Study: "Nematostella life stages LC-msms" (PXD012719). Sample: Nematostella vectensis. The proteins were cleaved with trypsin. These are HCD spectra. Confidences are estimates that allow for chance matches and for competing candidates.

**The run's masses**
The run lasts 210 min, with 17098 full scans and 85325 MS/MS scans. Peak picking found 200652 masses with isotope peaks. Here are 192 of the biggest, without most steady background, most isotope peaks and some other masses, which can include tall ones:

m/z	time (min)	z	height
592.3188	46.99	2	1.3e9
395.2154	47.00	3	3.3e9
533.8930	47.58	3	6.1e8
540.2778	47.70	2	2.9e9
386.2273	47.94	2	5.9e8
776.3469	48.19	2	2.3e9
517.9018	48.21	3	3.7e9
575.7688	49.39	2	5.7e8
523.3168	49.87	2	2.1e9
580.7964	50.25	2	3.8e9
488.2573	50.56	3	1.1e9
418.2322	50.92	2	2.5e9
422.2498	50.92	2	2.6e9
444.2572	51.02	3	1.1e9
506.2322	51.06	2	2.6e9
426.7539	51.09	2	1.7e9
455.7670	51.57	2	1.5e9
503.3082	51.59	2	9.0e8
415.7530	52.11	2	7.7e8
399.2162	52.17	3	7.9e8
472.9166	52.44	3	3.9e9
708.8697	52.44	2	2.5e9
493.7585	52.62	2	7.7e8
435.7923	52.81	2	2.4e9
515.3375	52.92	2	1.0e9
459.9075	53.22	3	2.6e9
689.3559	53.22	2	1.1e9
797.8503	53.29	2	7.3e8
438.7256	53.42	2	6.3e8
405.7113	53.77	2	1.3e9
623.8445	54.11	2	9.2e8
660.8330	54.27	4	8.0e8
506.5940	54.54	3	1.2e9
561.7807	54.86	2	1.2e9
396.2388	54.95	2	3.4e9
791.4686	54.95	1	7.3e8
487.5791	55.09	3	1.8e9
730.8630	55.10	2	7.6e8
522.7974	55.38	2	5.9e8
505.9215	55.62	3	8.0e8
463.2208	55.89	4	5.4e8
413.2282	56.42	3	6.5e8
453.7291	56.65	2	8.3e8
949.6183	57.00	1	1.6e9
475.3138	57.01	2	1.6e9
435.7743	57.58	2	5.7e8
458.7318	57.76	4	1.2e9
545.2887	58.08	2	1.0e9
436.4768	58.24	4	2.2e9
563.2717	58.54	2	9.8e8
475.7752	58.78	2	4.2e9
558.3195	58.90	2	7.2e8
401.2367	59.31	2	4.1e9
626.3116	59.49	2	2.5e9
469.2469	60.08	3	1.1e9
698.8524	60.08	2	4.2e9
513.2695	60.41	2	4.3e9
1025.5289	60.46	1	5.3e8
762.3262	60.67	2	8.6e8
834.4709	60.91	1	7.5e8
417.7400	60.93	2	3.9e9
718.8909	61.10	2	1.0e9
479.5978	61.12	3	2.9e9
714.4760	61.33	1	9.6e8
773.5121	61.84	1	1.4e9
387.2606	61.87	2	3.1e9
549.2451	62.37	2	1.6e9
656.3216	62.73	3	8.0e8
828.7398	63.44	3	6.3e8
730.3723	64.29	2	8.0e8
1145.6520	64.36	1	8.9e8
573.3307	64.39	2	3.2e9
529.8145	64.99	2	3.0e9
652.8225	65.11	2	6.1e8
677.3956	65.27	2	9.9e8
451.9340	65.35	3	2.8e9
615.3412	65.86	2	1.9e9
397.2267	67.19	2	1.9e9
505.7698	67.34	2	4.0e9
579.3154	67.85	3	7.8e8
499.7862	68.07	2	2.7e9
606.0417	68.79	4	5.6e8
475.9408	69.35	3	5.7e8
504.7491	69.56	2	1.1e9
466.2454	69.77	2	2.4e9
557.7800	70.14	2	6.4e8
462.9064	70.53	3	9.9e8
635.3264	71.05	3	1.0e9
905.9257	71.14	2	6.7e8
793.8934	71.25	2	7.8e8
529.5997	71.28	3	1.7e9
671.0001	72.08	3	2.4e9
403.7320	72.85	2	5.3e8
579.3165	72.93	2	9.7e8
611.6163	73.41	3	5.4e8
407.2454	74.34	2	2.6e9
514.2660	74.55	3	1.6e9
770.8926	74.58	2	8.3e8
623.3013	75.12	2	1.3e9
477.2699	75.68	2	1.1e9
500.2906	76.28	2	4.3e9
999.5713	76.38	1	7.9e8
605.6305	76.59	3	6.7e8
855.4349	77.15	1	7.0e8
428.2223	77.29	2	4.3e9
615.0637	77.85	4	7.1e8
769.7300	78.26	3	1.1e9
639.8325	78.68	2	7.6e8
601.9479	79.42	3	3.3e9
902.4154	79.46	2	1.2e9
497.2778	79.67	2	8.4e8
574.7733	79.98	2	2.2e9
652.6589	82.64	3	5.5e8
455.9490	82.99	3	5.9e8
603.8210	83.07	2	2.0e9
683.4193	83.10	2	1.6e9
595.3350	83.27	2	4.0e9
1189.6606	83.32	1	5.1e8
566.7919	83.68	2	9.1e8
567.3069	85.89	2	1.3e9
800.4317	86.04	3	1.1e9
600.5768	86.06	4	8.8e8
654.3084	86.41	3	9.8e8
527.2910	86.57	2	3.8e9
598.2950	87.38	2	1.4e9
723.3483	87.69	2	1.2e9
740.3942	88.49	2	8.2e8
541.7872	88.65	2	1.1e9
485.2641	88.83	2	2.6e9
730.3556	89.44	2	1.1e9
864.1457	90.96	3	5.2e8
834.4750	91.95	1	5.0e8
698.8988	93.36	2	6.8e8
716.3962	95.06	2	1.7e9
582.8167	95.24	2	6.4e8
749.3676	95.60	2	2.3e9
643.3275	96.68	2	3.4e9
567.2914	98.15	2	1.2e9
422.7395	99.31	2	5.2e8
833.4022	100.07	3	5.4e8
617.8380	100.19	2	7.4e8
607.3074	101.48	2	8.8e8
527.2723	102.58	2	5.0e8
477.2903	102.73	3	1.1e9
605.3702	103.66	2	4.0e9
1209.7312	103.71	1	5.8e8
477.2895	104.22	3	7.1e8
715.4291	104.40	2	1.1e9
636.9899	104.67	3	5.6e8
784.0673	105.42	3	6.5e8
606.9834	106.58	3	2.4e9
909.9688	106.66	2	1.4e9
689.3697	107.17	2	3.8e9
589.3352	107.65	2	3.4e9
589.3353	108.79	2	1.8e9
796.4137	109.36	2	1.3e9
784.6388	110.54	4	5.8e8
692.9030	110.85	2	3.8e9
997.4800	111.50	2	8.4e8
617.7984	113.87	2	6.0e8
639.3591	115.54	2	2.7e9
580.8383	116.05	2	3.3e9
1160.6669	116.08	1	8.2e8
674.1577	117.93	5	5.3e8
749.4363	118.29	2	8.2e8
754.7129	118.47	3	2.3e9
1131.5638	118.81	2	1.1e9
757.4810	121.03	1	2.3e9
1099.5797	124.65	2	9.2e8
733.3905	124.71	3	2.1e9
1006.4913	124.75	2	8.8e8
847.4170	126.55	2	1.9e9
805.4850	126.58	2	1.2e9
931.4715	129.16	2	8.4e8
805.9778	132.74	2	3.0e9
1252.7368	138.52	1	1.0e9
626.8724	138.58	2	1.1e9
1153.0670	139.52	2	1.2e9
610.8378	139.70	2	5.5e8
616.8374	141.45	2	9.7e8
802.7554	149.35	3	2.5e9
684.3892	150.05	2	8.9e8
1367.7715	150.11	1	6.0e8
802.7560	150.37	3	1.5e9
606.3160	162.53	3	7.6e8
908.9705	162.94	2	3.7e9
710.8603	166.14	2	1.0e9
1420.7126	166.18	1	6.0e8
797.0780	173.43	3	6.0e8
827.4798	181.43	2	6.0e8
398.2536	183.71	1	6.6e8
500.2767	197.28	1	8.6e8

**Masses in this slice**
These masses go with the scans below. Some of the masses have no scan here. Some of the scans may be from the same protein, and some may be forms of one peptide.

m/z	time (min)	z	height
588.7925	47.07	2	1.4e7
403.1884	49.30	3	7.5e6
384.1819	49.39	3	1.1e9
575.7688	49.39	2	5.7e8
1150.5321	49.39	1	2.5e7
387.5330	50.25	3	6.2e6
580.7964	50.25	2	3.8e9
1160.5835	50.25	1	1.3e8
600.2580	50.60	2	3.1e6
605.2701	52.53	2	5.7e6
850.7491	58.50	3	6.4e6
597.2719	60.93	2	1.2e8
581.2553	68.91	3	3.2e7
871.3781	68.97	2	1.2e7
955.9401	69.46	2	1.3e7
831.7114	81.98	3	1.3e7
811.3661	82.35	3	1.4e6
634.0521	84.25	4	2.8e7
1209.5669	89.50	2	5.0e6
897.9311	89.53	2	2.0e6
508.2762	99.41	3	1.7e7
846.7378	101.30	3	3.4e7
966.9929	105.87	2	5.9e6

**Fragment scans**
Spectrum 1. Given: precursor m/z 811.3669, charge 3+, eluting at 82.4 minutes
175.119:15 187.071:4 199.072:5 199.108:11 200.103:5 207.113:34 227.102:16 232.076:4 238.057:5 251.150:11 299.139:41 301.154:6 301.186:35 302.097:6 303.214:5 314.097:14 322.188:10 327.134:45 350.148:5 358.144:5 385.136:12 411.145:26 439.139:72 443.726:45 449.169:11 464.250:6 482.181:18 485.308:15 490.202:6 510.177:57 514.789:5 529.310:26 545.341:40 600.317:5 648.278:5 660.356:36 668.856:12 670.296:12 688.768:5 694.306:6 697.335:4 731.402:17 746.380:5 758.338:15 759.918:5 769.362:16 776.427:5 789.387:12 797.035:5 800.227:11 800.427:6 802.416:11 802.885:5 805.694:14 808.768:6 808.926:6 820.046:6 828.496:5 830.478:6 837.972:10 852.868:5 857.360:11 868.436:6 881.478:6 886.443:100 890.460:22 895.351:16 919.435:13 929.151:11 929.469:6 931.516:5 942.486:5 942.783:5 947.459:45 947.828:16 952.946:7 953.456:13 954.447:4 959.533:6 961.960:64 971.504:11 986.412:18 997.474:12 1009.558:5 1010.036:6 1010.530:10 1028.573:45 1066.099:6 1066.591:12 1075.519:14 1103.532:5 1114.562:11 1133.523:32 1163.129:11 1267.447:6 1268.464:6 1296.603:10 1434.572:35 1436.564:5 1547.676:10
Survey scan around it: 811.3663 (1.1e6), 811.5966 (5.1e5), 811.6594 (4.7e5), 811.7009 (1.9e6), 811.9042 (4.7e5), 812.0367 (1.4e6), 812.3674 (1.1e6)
Matches:
1. C(pyrocam)GTHAPGWMDGNHPTVADGIVTR (medium)
Protein: a variant or close relative of UMOD/GP2/OIT3-like D8C domain-containing protein (NEMVEDRAFT_v1g200164, A7RPI2), if the peptide is right
Peak assignments:
mz,ion
439.139,b4
961.960,y18^2
510.177,b5
1028.573,y10
545.341,y5
660.356,y6
411.145,a4
482.181,b9-H2O^2
731.402,y7
175.119,y1
805.694,p-NH3^3
953.456,y18-NH3^2
997.474,y19^2
668.856,y13^2
952.946,y18-H2O^2
1267.447,b12
830.478,y8
514.789,y10^2
931.516,y9

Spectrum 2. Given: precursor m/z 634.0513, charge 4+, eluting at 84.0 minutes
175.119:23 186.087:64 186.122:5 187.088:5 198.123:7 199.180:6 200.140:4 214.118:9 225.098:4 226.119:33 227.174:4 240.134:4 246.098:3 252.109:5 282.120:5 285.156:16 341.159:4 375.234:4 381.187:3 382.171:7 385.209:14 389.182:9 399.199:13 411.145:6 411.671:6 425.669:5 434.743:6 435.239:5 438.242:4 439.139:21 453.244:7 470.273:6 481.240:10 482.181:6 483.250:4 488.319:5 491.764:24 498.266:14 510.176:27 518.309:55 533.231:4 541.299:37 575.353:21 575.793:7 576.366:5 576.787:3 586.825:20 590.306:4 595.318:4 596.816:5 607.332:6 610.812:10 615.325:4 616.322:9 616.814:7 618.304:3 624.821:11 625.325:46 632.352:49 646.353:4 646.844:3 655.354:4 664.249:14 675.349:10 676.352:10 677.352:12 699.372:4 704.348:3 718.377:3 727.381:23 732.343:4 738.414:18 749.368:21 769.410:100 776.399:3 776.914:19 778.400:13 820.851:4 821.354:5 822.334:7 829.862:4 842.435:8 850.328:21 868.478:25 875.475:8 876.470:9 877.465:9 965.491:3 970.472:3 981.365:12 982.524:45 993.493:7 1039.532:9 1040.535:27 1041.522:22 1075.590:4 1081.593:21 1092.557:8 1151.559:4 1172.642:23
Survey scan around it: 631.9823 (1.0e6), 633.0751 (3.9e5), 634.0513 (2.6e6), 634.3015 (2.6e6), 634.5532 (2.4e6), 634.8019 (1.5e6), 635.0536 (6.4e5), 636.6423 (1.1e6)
Matches:
1. C(pyrocam)GTHAPGWMVGSHPSLHYSLVTR (medium)
Protein: a variant or close relative of UMOD/GP2/OIT3-like D8C domain-containing protein (NEMVEDRAFT_v1g200164, A7RPI2), if the peptide is right
Peak assignments:
mz,ion
226.119,int(APG)
510.176,b5
1172.642,y10
175.119,y1
727.381,y13^2
439.139,b4
850.328,b8
575.353,y5
586.825,y10^2
776.914,y14^2
738.414,y6
664.249,b7
981.365,b9
675.349,y18^3
875.475,y7
842.435,y15^2
822.334,a8
411.145,a4
482.181,b9-H2O^2
282.120,int(GSH)
488.319,y4
821.354,b16-H2O^2 M+1
425.669,b8^2
655.354,y11^2
829.862,b16^2
820.851,b16-H2O^2
1075.590,y9
646.353,y11-H2O^2
375.234,y3
341.159,int(PGW)
438.242,y7^2
718.377,y13-H2O^2
381.187,int(VGSH)
646.844,y11-NH3^2

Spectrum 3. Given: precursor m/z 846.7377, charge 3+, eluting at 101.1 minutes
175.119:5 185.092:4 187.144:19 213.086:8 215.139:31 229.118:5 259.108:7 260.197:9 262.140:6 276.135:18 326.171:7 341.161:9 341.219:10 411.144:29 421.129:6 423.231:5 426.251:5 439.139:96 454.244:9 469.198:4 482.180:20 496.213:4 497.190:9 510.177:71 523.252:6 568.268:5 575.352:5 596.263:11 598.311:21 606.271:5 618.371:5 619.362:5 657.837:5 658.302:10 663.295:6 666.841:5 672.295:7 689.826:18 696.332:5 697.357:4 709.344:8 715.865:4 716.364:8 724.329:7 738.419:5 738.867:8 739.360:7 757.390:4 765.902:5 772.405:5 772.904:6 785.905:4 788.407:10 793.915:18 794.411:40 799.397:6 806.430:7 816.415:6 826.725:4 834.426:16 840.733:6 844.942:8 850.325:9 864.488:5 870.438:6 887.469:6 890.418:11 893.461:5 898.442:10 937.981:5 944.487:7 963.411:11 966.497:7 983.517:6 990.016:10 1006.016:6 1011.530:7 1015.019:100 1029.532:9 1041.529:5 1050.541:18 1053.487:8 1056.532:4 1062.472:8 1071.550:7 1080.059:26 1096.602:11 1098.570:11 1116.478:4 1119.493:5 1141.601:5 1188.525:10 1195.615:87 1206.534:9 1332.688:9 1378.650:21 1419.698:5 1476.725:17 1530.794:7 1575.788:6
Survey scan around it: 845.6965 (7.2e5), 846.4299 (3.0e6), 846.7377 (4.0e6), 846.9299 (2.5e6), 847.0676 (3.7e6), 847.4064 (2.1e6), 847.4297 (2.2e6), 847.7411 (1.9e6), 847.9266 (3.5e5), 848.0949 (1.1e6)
Matches:
1. C(pyrocam)GTHAPGWIVGSHPSLC(cam)YSLVTR (medium)
Protein: a variant or close relative of UMOD/GP2/OIT3-like D8C domain-containing protein (NEMVEDRAFT_v1g200164, A7RPI2), if the peptide is right
Peak assignments:
mz,ion
1015.019,y18^2
439.139,b4
1195.615,y10
510.177,b5
411.144,a4
598.311,y10^2
482.180,a5
1050.541,y19^2
1476.725,y13
963.411,b9
1098.570,y9
898.442,y7
1188.525,b12-H2O
788.407,y14^2
1206.534,b12
1332.688,y11
341.161,int(PGW)
850.325,b8
454.244,int(PGWI)
1062.472,b10
738.867,y13^2
844.942,y15^2
966.497,y17^2
1011.530,y8
672.295,b13^2
1575.788,y14
421.129,b4-H2O
1006.016,y18-H2O^2
840.733,p-H2O^3
663.295,b13-H2O^2
575.352,y5
175.119,y1
937.981,y16^2
738.419,y6
1041.529,y19-H2O^2
1419.698,y12
657.837,y11-H2O^2
666.841,y11^2
1119.493,b11
185.092,int(PS)

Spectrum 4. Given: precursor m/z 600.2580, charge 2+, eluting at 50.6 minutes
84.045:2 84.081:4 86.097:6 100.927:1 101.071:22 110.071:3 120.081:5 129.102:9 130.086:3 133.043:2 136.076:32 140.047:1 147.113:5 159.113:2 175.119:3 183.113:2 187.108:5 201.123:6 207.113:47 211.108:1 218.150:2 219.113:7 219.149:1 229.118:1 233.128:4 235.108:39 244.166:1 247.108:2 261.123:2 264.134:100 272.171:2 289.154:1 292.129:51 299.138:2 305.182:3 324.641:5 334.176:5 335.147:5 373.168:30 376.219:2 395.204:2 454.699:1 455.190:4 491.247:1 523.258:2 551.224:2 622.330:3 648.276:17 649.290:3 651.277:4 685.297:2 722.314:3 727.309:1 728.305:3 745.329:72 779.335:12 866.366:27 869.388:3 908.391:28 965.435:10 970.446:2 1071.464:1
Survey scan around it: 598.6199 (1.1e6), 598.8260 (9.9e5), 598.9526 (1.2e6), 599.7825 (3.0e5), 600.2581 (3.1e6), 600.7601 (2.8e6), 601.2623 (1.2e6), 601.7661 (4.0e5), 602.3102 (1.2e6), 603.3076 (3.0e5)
Matches:
1. (cam)-AYYPPSEC(cam)R (medium)
Protein: UMOD/GP2/OIT3-like D8C domain-containing protein (NEMVEDRAFT_v1g200164, A7RPI2), if the peptide is right
Peak assignments:
mz,ion
264.134,a2
745.329,y6
292.129,b2
136.076,immonium Y
373.168,y6^2
908.391,y7
101.071,a1
648.276,y5
324.641,y5^2
335.147,y2
455.190,b3
233.128,int(YP-CO)
649.290,b5
175.119,y1
728.305,y6-NH3
261.123,int(YP)
551.224,y4
84.045,immonium E-H2O
133.043,immonium C(cam)
454.699,y7^2
1071.464,y8

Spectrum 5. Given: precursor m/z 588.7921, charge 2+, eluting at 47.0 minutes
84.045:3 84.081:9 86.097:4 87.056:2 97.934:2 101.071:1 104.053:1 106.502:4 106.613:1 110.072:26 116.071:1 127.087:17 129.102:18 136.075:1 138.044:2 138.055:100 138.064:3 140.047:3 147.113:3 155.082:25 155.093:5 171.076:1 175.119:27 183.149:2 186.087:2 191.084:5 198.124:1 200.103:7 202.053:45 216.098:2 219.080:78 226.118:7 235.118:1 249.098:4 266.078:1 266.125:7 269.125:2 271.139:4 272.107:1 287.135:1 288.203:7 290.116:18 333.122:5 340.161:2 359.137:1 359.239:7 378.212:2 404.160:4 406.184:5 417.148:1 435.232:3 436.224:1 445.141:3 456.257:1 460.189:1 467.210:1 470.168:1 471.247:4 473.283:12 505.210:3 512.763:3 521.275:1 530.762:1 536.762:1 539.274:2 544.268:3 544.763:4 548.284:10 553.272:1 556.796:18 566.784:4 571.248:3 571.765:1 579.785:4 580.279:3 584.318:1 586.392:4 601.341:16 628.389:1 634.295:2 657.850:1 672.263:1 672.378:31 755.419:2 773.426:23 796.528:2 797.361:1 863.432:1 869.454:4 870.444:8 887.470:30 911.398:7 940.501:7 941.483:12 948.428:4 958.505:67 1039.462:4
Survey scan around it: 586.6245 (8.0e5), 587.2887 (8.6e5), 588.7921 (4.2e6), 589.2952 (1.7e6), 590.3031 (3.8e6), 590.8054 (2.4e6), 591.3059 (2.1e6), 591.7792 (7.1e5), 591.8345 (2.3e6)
Matches:
1. AM(ox)ANTAQNALR (high)
Protein: UMOD/GP2/OIT3-like D8C domain-containing protein (NEMVEDRAFT_v1g200164, A7RPI2)
Peak assignments:
mz,ion
219.080,b2
958.505,y9
672.378,y6
887.470,y8
175.119,y1
155.082,b2-CH4SO
773.426,y7
556.796,p-CH4SO^2
290.116,b3
601.341,y5
473.283,y4
941.483,y9-NH3
870.444,y8-NH3
226.118,b3-CH4SO
200.103,int(AQ)
288.203,y2
940.501,y9-H2O
359.239,y3
191.084,a2
333.122,int(M(ox)AN)
579.785,p-H2O^2
404.160,b4
471.247,y9-NH3^2
544.763,y10-NH3^2
869.454,y8-H2O
86.097,immonium L/I
580.279,p-NH3^2
84.045,immonium Q-NH3
505.210,b5
544.268,y10-H2O^2
435.232,y8-H2O^2
755.419,y7-H2O
87.056,immonium N
186.087,int(AN)
269.125,int(ANT-H2O)
340.161,b4-CH4SO
378.212,y7-H2O^2
216.098,int(NT)
584.318,y5-NH3
287.135,int(ANT)
521.275,y10-CH4SO^2
553.272,y10^2
101.071,immonium Q
456.257,y4-NH3
104.053,immonium M
272.107,b3-H2O

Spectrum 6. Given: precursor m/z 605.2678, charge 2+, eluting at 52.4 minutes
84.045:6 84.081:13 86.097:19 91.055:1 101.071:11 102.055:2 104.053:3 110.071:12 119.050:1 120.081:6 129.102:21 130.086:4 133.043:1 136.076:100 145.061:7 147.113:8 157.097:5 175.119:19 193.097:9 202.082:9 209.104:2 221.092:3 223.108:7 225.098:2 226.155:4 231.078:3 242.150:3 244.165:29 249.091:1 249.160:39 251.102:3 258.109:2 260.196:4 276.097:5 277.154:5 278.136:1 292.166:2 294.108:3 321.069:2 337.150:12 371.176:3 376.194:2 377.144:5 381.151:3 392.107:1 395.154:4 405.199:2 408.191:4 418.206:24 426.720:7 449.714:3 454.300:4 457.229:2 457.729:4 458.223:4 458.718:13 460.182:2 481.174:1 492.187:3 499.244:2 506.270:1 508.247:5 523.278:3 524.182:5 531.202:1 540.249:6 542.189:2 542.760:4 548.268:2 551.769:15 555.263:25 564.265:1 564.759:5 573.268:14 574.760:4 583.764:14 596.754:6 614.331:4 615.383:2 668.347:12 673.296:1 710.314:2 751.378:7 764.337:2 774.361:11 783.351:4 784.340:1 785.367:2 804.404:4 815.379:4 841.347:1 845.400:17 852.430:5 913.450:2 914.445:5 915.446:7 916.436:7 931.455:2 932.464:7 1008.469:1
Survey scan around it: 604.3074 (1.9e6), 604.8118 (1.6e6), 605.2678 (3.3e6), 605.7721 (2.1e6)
Matches:
1. (carb)-SYTM(ox)LHGADR (fairly high)
Protein: UMOD/GP2/OIT3-like D8C domain-containing protein (NEMVEDRAFT_v1g200164, A7RPI2)
Peak assignments:
mz,ion
136.076,immonium Y
555.263,y5
418.206,y4
175.119,y1
86.097,immonium L/I
573.268,p-CH4SO^2
458.718,y8^2
668.347,y6
110.071,immonium H
916.436,y8
751.378,y7-CH4SO
426.720,y8-CH4SO^2
540.249,y9^2
596.754,p-NH3^2
276.097,b2-H2O
508.247,y9-CH4SO^2
852.430,y8-CH4SO
377.144,b3-H2O
524.182,b4-H2O
815.379,y7
408.191,y7^2
395.154,b3
294.108,b2
104.053,immonium M
449.714,y8-H2O^2
381.151,int(HGAD)
376.194,y7-CH4SO^2
542.189,b4
278.136,y5^2

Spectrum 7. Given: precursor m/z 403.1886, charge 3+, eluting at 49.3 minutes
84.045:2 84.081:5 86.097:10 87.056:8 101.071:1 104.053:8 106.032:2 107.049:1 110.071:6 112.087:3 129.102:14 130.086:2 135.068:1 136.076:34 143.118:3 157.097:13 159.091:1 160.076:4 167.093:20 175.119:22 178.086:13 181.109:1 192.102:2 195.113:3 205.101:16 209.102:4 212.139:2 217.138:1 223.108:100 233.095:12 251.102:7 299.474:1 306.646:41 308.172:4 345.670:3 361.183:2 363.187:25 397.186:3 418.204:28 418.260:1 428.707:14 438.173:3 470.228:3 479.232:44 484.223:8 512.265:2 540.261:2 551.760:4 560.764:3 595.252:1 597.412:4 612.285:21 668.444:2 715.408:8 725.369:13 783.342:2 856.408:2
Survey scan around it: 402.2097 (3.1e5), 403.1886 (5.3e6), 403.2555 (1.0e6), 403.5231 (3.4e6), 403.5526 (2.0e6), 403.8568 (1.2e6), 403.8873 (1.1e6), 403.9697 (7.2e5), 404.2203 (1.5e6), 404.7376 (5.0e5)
Matches:
1. SYTMLH(cam)GADR (medium)
Protein: UMOD/GP2/OIT3-like D8C domain-containing protein (NEMVEDRAFT_v1g200164, A7RPI2), if the peptide is right
Peak assignments:
mz,ion
223.108,a2
479.232,y8^2
306.646,y5^2
136.076,immonium Y
418.204,y4
363.187,y6^2
175.119,y1
612.285,y5
428.707,y7^2
725.369,y6
233.095,b2-H2O
86.097,immonium L/I
104.053,immonium M
251.102,b2
110.071,immonium H
308.172,int(LH(cam))
551.760,y9-H2O^2
560.764,y9^2
470.228,y8-H2O^2
397.186,p-H2O^3
438.173,int(H(cam)GAD)
112.087,immonium R-NH3
856.408,y7
540.261,int(TMLH(cam))
361.183,y3
595.252,y5-NH3

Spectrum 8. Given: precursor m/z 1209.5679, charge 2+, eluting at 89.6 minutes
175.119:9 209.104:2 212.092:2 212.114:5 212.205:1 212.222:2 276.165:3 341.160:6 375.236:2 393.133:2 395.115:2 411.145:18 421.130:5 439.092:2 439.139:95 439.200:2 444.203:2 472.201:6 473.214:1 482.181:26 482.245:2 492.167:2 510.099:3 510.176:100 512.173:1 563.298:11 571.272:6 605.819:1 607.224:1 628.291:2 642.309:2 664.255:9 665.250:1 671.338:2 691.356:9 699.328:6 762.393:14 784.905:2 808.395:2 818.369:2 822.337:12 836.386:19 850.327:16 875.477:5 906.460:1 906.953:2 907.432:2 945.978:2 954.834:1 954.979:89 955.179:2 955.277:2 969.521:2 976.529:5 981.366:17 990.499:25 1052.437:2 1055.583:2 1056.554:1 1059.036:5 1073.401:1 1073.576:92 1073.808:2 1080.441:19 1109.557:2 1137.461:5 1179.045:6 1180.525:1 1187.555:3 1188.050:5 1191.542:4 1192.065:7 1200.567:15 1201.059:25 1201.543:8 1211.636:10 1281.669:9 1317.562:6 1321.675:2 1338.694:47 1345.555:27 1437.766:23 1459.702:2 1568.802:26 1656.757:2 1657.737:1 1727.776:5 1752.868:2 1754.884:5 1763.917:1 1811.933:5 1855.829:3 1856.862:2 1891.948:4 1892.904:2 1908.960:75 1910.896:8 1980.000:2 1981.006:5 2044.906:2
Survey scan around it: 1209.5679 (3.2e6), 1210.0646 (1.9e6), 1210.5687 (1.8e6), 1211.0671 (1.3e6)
Matches:
1. C(pyrocam)GTHAPGWMVGAHPTLAQGMVTR (medium)
Protein: a variant or close relative of UMOD/GP2/OIT3-like D8C domain-containing protein (NEMVEDRAFT_v1g200164, A7RPI2), if the peptide is right
Peak assignments:
mz,ion
510.176,b5
439.139,b4
1073.576,y10
954.979,y18^2
1908.960,y18
1338.694,y13
1345.555,b13
1568.802,y15
482.181,a5
1201.059,p-NH3^2
990.499,y19^2
1437.766,y14
1080.441,b10
411.145,a4
981.366,b9
850.327,b8
1200.567,p-H2O^2
762.393,y7
822.337,a8
563.298,y5
1281.669,y12
664.255,b7
175.119,y1
691.356,y6
1317.562,a13
472.201,int(PGWM)
341.160,int(PGW)
571.272,int(PGWMV)
1137.461,b11
421.130,b4-H2O
1059.036,y20^2
875.477,y8
976.529,y9
1754.884,y16
1727.776,b17
1891.948,y18-NH3
276.165,y2
1855.829,b18
375.236,y3
945.978,y18-H2O^2
1980.000,y19
1321.675,y13-NH3
1656.757,b16
209.104,int(HA)
492.167,b5-H2O
1109.557,y21^2
784.905,y15^2
628.291,int(PGWMVG)
1056.554,y10-NH3
605.819,y11^2
906.460,y17^2
607.224,b6

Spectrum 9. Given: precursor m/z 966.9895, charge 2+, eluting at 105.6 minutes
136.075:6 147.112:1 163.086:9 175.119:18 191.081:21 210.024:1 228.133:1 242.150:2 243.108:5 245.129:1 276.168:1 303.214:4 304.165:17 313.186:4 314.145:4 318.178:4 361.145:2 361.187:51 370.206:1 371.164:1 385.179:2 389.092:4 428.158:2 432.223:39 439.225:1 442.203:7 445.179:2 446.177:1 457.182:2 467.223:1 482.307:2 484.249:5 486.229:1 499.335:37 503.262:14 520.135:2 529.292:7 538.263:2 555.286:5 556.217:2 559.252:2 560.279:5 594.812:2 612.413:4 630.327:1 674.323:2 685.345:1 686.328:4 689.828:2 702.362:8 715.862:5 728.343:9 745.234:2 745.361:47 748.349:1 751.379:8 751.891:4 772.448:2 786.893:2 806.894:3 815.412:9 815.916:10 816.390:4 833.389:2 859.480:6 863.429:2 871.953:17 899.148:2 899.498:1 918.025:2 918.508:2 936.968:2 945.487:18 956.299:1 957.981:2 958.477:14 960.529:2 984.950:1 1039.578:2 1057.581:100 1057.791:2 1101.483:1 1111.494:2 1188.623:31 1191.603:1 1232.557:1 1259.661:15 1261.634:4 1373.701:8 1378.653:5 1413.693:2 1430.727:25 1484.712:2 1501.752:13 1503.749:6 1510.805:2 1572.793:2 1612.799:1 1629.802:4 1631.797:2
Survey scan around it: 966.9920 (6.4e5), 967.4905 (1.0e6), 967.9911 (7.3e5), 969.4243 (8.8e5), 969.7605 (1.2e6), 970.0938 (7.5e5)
Matches:
1. (carb)-FLGAAGNAMPTSC(cam)IPVKR (fairly high)
Protein: a variant or close relative of UMOD/GP2/OIT3-like D8C domain-containing protein (NEMVEDRAFT_v1g200164, A7RPI2)
Peak assignments:
mz,ion
1057.581,y9
361.187,b3
745.361,b8
432.223,b4
499.335,y4
1188.623,y10
1430.727,y13
191.081,b1
175.119,y1
871.953,y17^2
304.165,b2
1259.661,y11
503.262,b5
958.477,p-NH3^2
1501.752,y14
815.916,y16^2 M+1
163.086,a1
815.412,y16^2
728.343,b8-NH3
1373.701,y12
751.379,y14^2
529.292,y9^2
859.480,y7
560.279,b6
715.862,y13^2
243.108,int(AGN)
1629.802,y16
314.145,int(AAGN)
303.214,y2
313.186,int(LGAA)
612.413,y5
806.894,y16-NH3^2
1413.693,y13-NH3
594.812,y10^2
674.323,b7
960.529,y8
242.150,int(LGA)
559.252,int(PTSC(cam)I)
482.307,y4-NH3
957.981,p-H2O^2
1572.793,y15
772.448,y6
1039.578,y9-H2O
786.893,y15^2
630.327,y11^2
1612.799,y16-NH3
276.168,a2

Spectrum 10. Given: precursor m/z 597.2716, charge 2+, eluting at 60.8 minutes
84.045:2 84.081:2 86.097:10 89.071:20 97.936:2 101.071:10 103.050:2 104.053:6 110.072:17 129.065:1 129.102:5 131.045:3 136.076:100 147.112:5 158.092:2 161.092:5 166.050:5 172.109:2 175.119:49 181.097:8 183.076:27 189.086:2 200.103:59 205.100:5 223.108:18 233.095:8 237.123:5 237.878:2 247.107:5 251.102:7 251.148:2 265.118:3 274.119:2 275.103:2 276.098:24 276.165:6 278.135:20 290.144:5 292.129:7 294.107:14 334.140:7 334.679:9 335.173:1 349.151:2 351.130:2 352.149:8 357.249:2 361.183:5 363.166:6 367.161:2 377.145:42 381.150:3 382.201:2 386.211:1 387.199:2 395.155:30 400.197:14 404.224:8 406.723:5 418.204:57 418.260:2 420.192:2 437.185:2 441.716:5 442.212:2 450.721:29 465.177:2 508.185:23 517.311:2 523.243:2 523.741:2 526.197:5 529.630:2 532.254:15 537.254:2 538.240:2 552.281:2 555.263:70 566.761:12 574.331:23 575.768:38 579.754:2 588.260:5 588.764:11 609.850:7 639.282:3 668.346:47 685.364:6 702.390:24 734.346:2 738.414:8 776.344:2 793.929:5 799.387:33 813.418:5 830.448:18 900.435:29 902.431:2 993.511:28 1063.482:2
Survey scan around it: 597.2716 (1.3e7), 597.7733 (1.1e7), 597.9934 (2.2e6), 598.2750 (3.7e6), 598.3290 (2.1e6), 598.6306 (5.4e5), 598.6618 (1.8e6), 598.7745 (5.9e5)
Against scan 6, the neutral mass is about 15.99 Da lighter. Shared peaks include scan 6's b2, b3, y1, y4, y5, y5^2 and y6. Moved by the same mass, divided by the ion's charge: scan 6's b4 to 526.197, y7 to 799.387, y7^2 to 400.197, y8 to 900.435, y8^2 to 450.721.
Matches:
1. (carb)-SYTMLHGADR (fairly high)
Protein: UMOD/GP2/OIT3-like D8C domain-containing protein (NEMVEDRAFT_v1g200164, A7RPI2)
Peak assignments:
mz,ion
136.076,immonium Y
555.263,y5
418.204,y4
175.119,y1
668.346,y6
377.145,b3-H2O
799.387,y7
395.155,b3
900.435,y8
450.721,y8^2
276.098,b2-H2O
508.185,b4-H2O
278.135,y5^2
110.072,immonium H
532.254,y9^2
400.197,y7^2
294.107,b2
588.764,p-NH3^2
101.071,int(GA-CO)
86.097,immonium L/I
334.679,y6^2
233.095,int(TM)
104.053,immonium M
526.197,b4
205.100,int(TM-CO)
247.107,int(YT-H2O)
441.716,y8-H2O^2
237.123,int(YT-CO)
290.144,y2
361.183,y3
639.282,b5
131.045,b1
381.150,int(HGAD)
265.118,int(YT)
251.148,int(LH)
367.161,a3
537.254,y5-H2O
776.344,b6
103.050,a1
538.240,y5-NH3
158.092,y1-NH3
523.741,y9-NH3^2
442.212,y8-NH3^2
523.243,y9-H2O^2
129.065,int(GA)

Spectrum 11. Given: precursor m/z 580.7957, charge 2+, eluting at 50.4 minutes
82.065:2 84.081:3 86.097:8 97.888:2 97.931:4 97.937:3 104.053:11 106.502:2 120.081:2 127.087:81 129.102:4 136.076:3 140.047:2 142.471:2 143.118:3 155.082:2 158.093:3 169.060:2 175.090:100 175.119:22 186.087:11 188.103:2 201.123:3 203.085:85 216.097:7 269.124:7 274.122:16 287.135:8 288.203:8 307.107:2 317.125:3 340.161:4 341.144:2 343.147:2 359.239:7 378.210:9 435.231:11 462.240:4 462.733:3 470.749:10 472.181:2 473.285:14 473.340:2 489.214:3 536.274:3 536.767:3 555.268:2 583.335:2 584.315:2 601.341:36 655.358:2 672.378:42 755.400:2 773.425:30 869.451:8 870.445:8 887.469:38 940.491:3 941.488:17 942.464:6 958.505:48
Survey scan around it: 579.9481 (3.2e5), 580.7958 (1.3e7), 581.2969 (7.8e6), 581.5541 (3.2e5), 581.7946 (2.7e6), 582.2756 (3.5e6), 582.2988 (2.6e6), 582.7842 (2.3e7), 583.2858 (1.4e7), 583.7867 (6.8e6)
Against scan 5, the neutral mass is about 15.99 Da lighter. Recurring here: scan 5's y2, y3, y4, y5, y6, y7, y8 and y9. Shifted by that mass: scan 5's b2 to 203.085, b3 to 274.122, b5 to 489.214.
Matches:
1. AMANTAQNALR (high)
Protein: UMOD/GP2/OIT3-like D8C domain-containing protein (NEMVEDRAFT_v1g200164, A7RPI2)
Peak assignments:
mz,ion
175.090,a2
203.085,b2
958.505,y9
672.378,y6
887.469,y8
601.341,y5
773.425,y7
175.119,y1
941.488,y9-NH3
274.122,b3
473.285,y4
186.087,int(AN)
104.053,immonium M
435.231,y8-H2O^2
470.749,y9-H2O^2
378.210,y7-H2O^2
288.203,y2
287.135,int(ANT)
870.445,y8-NH3
86.097,immonium L/I
869.451,y8-H2O
359.239,y3
216.097,int(NT)
269.124,int(ANT-H2O)
940.491,y9-H2O
489.214,b5
536.274,y10-H2O^2
158.093,y1-NH3
536.767,y10-NH3^2
317.125,int(MAN)
584.315,y5-NH3
188.103,int(NT-CO)
655.358,y6-NH3
472.181,b5-NH3

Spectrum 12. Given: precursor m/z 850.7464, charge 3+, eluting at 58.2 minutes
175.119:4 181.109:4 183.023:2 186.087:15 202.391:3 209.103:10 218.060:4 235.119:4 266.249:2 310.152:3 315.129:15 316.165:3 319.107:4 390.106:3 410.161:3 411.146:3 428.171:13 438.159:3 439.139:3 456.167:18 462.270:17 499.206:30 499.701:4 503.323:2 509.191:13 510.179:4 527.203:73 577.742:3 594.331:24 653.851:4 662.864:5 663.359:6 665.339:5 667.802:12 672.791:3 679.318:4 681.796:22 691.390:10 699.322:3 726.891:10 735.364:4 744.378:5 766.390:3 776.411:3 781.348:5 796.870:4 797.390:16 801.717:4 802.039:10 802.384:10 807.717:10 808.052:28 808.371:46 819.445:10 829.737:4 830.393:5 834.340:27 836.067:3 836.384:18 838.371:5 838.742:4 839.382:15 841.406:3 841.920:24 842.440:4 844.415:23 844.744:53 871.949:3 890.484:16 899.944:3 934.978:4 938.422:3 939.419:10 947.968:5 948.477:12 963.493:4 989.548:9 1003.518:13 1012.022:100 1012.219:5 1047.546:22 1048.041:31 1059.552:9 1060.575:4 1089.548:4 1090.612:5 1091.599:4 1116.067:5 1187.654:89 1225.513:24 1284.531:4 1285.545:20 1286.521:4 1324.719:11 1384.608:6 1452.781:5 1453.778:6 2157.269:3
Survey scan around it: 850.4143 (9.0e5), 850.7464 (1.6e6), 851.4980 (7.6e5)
Matches:
1. C(cam)GTHAPGWMVGAHPTVAQGMVTRK isolated at M+1 (fairly high)
Protein: UMOD/GP2/OIT3-like D8C domain-containing protein (NEMVEDRAFT_v1g200164, A7RPI2)
Peak assignments:
mz,ion
1012.022,y19^2
1187.654,y11
527.203,b5
844.744,p-NH3^3
1048.041,y20^2 M+1
499.206,a5
1225.513,b12
594.331,y11^2
844.415,p-H2O^3
1047.546,y20^2
681.796,b13^2
456.167,b4
890.484,y8
186.087,int(QG)
509.191,b5-H2O
1003.518,y19-NH3^2
428.171,a4
1324.719,y12
819.445,y7
691.390,y6
726.891,y14^2
209.103,int(HA)
989.548,y9
1453.778,y14 M+1
1090.612,y10
1452.781,y14
662.864,y12^2
744.378,y21^3
830.393,b16^2
1116.067,y21^2
319.107,b3
235.119,int(HP)
963.493,y18^2
653.851,y12-H2O^2
181.109,int(HA-CO)
218.060,b2
499.701,b9^2
934.978,y17^2
577.742,b11^2
438.159,b4-H2O
672.791,b13-H2O^2
776.411,y15^2
310.152,int(THA)
503.323,y4

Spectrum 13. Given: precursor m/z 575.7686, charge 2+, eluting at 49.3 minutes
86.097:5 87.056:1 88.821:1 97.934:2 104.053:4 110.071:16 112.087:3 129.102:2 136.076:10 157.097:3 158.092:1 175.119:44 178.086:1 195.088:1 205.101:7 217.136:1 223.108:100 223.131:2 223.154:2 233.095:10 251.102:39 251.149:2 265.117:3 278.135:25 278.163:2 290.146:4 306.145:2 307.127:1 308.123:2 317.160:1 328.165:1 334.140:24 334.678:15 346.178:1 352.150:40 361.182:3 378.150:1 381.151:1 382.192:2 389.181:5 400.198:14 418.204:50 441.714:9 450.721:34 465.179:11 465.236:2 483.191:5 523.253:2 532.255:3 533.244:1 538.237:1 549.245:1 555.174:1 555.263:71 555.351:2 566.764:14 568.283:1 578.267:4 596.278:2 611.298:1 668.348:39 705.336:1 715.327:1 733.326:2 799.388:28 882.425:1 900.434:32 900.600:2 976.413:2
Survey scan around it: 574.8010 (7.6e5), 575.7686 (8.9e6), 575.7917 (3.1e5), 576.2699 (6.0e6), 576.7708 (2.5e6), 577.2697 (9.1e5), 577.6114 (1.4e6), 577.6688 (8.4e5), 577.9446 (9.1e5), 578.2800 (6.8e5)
Against scan 10, the neutral mass is about 43.01 Da lighter. Recurring here: scan 10's y5^2, y6, y6^2, y7, y7^2, y8, y8^2 and y9^2. Shifted by that mass: that scan's b2 to 251.102, b3 to 352.150, b4 to 483.191, b5 to 596.278.
Matches:
1. SYTMLHGADR (high)
Protein: UMOD/GP2/OIT3-like D8C domain-containing protein (NEMVEDRAFT_v1g200164, A7RPI2)
Peak assignments:
mz,ion
223.108,a2
555.263,y5
418.204,y4
175.119,y1
352.150,b3
668.348,y6
251.102,b2
450.721,y8^2
900.434,y8
799.388,y7
278.135,y5^2
334.140,b3-H2O
110.071,immonium H
334.678,y6^2
400.198,y7^2
566.764,p-H2O^2
465.179,b4-H2O
233.095,b2-H2O
136.076,immonium Y
441.714,y8-H2O^2
483.191,b4
86.097,immonium L/I
104.053,immonium M
290.146,y2
578.267,b5-H2O
532.255,y9^2
112.087,immonium R-NH3
265.117,int(YT)
361.182,y3
251.149,int(LH)
523.253,y9-H2O^2
596.278,b5
976.413,b9
223.154,int(LH-CO)
382.192,int(MLH)
568.283,a5
381.151,int(HGAD)
158.092,y1-NH3
882.425,y8-H2O
538.237,y5-NH3
346.178,int(TML)
195.088,int(HG)
715.327,b6-H2O

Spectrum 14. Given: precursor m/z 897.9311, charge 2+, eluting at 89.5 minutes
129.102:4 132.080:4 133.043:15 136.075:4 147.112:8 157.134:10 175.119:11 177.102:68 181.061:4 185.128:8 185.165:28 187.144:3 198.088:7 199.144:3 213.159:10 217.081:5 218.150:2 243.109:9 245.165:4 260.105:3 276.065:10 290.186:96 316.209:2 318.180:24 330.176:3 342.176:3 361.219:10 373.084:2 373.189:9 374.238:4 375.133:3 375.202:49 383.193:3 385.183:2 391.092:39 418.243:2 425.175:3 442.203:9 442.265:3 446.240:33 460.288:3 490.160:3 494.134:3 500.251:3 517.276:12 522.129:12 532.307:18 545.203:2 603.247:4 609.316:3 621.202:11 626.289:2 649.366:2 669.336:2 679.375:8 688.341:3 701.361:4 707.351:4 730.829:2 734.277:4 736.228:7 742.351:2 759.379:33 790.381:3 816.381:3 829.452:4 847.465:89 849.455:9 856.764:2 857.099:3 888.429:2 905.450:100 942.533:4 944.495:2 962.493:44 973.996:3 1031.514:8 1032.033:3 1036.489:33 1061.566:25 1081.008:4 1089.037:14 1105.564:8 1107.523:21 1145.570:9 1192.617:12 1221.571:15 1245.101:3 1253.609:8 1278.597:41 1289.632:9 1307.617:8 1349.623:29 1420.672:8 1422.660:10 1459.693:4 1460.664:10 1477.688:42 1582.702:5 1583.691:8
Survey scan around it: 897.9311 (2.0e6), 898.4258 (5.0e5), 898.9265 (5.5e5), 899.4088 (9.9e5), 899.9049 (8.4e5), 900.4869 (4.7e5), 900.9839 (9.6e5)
Matches:
1. (cam)-FLGAAGNAMPTSC(cam)VSVR (medium)
Protein: a variant or close relative of UMOD/GP2/OIT3-like D8C domain-containing protein (NEMVEDRAFT_v1g200164, A7RPI2), if the peptide is right
Peak assignments:
mz,ion
905.450,y8
290.186,a2
177.102,a1
375.202,b3
1477.688,y15
1278.597,y12
759.379,b8
1036.489,y9
446.240,b4
1349.623,y13
318.180,b2
1107.523,y10
1221.571,y11
133.043,immonium C(cam)
517.276,b5
175.119,y1
1460.664,y15-NH3
361.219,y3
243.109,int(AGN)
1420.672,y14
707.351,y6
688.341,b7
260.105,int(C(cam)V)
790.381,y7-H2O
460.288,y4
742.351,b8-NH3
730.829,y15-NH3^2
888.429,y8-NH3
418.243,a4

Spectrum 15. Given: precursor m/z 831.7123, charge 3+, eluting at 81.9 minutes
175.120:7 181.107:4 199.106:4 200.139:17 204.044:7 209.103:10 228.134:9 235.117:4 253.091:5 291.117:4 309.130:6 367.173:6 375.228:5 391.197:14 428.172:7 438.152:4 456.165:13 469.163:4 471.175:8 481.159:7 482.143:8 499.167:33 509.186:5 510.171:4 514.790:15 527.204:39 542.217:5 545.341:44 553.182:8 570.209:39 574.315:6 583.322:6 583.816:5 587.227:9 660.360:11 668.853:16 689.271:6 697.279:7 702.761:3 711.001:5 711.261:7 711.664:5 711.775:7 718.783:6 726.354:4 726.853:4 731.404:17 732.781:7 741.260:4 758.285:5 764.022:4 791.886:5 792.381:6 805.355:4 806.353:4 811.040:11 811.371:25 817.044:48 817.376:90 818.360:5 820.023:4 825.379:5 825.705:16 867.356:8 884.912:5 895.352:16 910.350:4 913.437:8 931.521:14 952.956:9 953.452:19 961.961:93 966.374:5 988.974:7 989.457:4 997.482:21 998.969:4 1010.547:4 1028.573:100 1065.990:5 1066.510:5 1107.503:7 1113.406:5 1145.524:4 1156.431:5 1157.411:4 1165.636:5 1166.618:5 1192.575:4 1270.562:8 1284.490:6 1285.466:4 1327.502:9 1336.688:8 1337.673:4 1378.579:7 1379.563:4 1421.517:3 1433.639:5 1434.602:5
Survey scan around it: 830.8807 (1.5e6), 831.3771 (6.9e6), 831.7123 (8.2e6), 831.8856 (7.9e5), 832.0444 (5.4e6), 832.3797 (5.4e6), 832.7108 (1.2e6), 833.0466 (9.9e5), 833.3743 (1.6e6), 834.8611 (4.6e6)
Matches: none found

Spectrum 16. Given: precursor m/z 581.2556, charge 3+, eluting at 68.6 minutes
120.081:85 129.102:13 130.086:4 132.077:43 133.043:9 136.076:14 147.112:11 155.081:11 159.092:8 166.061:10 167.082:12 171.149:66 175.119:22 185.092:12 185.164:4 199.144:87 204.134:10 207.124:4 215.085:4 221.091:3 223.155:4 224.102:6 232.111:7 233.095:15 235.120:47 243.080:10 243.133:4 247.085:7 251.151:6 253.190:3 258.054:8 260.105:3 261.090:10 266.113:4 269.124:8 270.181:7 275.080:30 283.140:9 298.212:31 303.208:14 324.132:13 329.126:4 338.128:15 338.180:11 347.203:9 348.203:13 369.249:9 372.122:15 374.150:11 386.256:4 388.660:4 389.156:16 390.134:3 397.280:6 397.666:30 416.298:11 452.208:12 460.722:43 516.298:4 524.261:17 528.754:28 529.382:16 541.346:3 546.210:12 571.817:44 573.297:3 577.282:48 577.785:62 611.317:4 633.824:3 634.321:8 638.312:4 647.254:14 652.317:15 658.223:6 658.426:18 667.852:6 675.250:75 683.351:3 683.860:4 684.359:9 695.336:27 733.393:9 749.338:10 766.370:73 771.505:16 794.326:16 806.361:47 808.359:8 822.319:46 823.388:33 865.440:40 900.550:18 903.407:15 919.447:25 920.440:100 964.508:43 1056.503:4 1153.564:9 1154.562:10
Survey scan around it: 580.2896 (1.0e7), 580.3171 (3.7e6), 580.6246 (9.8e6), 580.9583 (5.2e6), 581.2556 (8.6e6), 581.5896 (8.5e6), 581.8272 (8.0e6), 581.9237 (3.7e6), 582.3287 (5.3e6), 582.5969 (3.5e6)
Matches:
1. C(cam)DRNEFPGNQWYR (high)
Protein: a variant or close relative of UMOD/GP2/OIT3-like D8C domain-containing protein (NEMVEDRAFT_v1g200164, A7RPI2)
Peak assignments:
mz,ion
920.440,y7
120.081,immonium F
675.250,b5
766.370,y5
806.361,y6-NH3
822.319,b6
460.722,y7^2
823.388,y6
175.119,y1
524.261,y3
794.326,a6
652.317,y4
903.407,y7-NH3
338.128,b5^2
136.076,immonium Y
647.254,a5
546.210,b4
452.208,y7-NH3^2
338.180,y2
749.338,y5-NH3
133.043,a1
269.124,int(PGN)
258.054,b2-H2O
159.092,immonium W
658.223,b5-NH3
329.126,b5-H2O^2
Another precursor seems to contribute: NC(cam)VVLPHIGSAEDATR, 3+, precursor 580.29. Ions: b2 275.080, y3 347.203, b3 374.150, b6 683.351, y9 919.447, y10 1056.503, y11 1153.564

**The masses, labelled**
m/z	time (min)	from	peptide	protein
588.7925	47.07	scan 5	AM(ox)ANTAQNALR	UMOD/GP2/OIT3-like D8C domain-containing protein (A7RPI2)
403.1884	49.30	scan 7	SYTMLH(cam)GADR (uncertain)	UMOD/GP2/OIT3-like D8C domain-containing protein (A7RPI2), if the peptide is right
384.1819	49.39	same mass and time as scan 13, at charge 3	SYTMLHGADR	UMOD/GP2/OIT3-like D8C domain-containing protein (A7RPI2)
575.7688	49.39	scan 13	SYTMLHGADR	UMOD/GP2/OIT3-like D8C domain-containing protein (A7RPI2)
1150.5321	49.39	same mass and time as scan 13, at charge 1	SYTMLHGADR	UMOD/GP2/OIT3-like D8C domain-containing protein (A7RPI2)
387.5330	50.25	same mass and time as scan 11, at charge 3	AMANTAQNALR	UMOD/GP2/OIT3-like D8C domain-containing protein (A7RPI2)
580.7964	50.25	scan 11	AMANTAQNALR	UMOD/GP2/OIT3-like D8C domain-containing protein (A7RPI2)
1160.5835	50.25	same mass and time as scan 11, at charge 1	AMANTAQNALR	UMOD/GP2/OIT3-like D8C domain-containing protein (A7RPI2)
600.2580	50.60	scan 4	(cam)-AYYPPSEC(cam)R (uncertain)	UMOD/GP2/OIT3-like D8C domain-containing protein (A7RPI2), if the peptide is right
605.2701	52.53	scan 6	(carb)-SYTM(ox)LHGADR	UMOD/GP2/OIT3-like D8C domain-containing protein (A7RPI2)
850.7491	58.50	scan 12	C(cam)GTHAPGWMVGAHPTVAQGMVTRK isolated at M+1	UMOD/GP2/OIT3-like D8C domain-containing protein (A7RPI2)
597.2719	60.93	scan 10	(carb)-SYTMLHGADR	UMOD/GP2/OIT3-like D8C domain-containing protein (A7RPI2)
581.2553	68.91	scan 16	C(cam)DRNEFPGNQWYR	a variant or close relative of UMOD/GP2/OIT3-like D8C domain-containing protein (A7RPI2)
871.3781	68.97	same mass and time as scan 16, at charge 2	C(cam)DRNEFPGNQWYR	a variant or close relative of UMOD/GP2/OIT3-like D8C domain-containing protein (A7RPI2)
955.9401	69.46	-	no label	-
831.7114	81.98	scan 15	no label	-
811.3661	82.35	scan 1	C(pyrocam)GTHAPGWMDGNHPTVADGIVTR (uncertain)	a variant or close relative of UMOD/GP2/OIT3-like D8C domain-containing protein (A7RPI2), if the peptide is right
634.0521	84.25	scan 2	C(pyrocam)GTHAPGWMVGSHPSLHYSLVTR (uncertain)	a variant or close relative of UMOD/GP2/OIT3-like D8C domain-containing protein (A7RPI2), if the peptide is right
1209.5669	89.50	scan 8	C(pyrocam)GTHAPGWMVGAHPTLAQGMVTR (uncertain)	a variant or close relative of UMOD/GP2/OIT3-like D8C domain-containing protein (A7RPI2), if the peptide is right
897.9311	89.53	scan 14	(cam)-FLGAAGNAMPTSC(cam)VSVR (uncertain)	a variant or close relative of UMOD/GP2/OIT3-like D8C domain-containing protein (A7RPI2), if the peptide is right
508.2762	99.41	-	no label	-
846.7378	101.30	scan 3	C(pyrocam)GTHAPGWIVGSHPSLC(cam)YSLVTR (uncertain)	a variant or close relative of UMOD/GP2/OIT3-like D8C domain-containing protein (A7RPI2), if the peptide is right
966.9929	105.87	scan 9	(carb)-FLGAAGNAMPTSC(cam)IPVKR	a variant or close relative of UMOD/GP2/OIT3-like D8C domain-containing protein (A7RPI2)

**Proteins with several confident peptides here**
- Scans 5, 6, 9, 10, 11, 12, 13 and 16: 5 peptides of UMOD/GP2/OIT3-like D8C domain-containing protein (NEMVEDRAFT_v1g200164, A7RPI2) or of its close relatives. Scans 1, 2, 3, 4, 7, 8 and 14 may belong here too.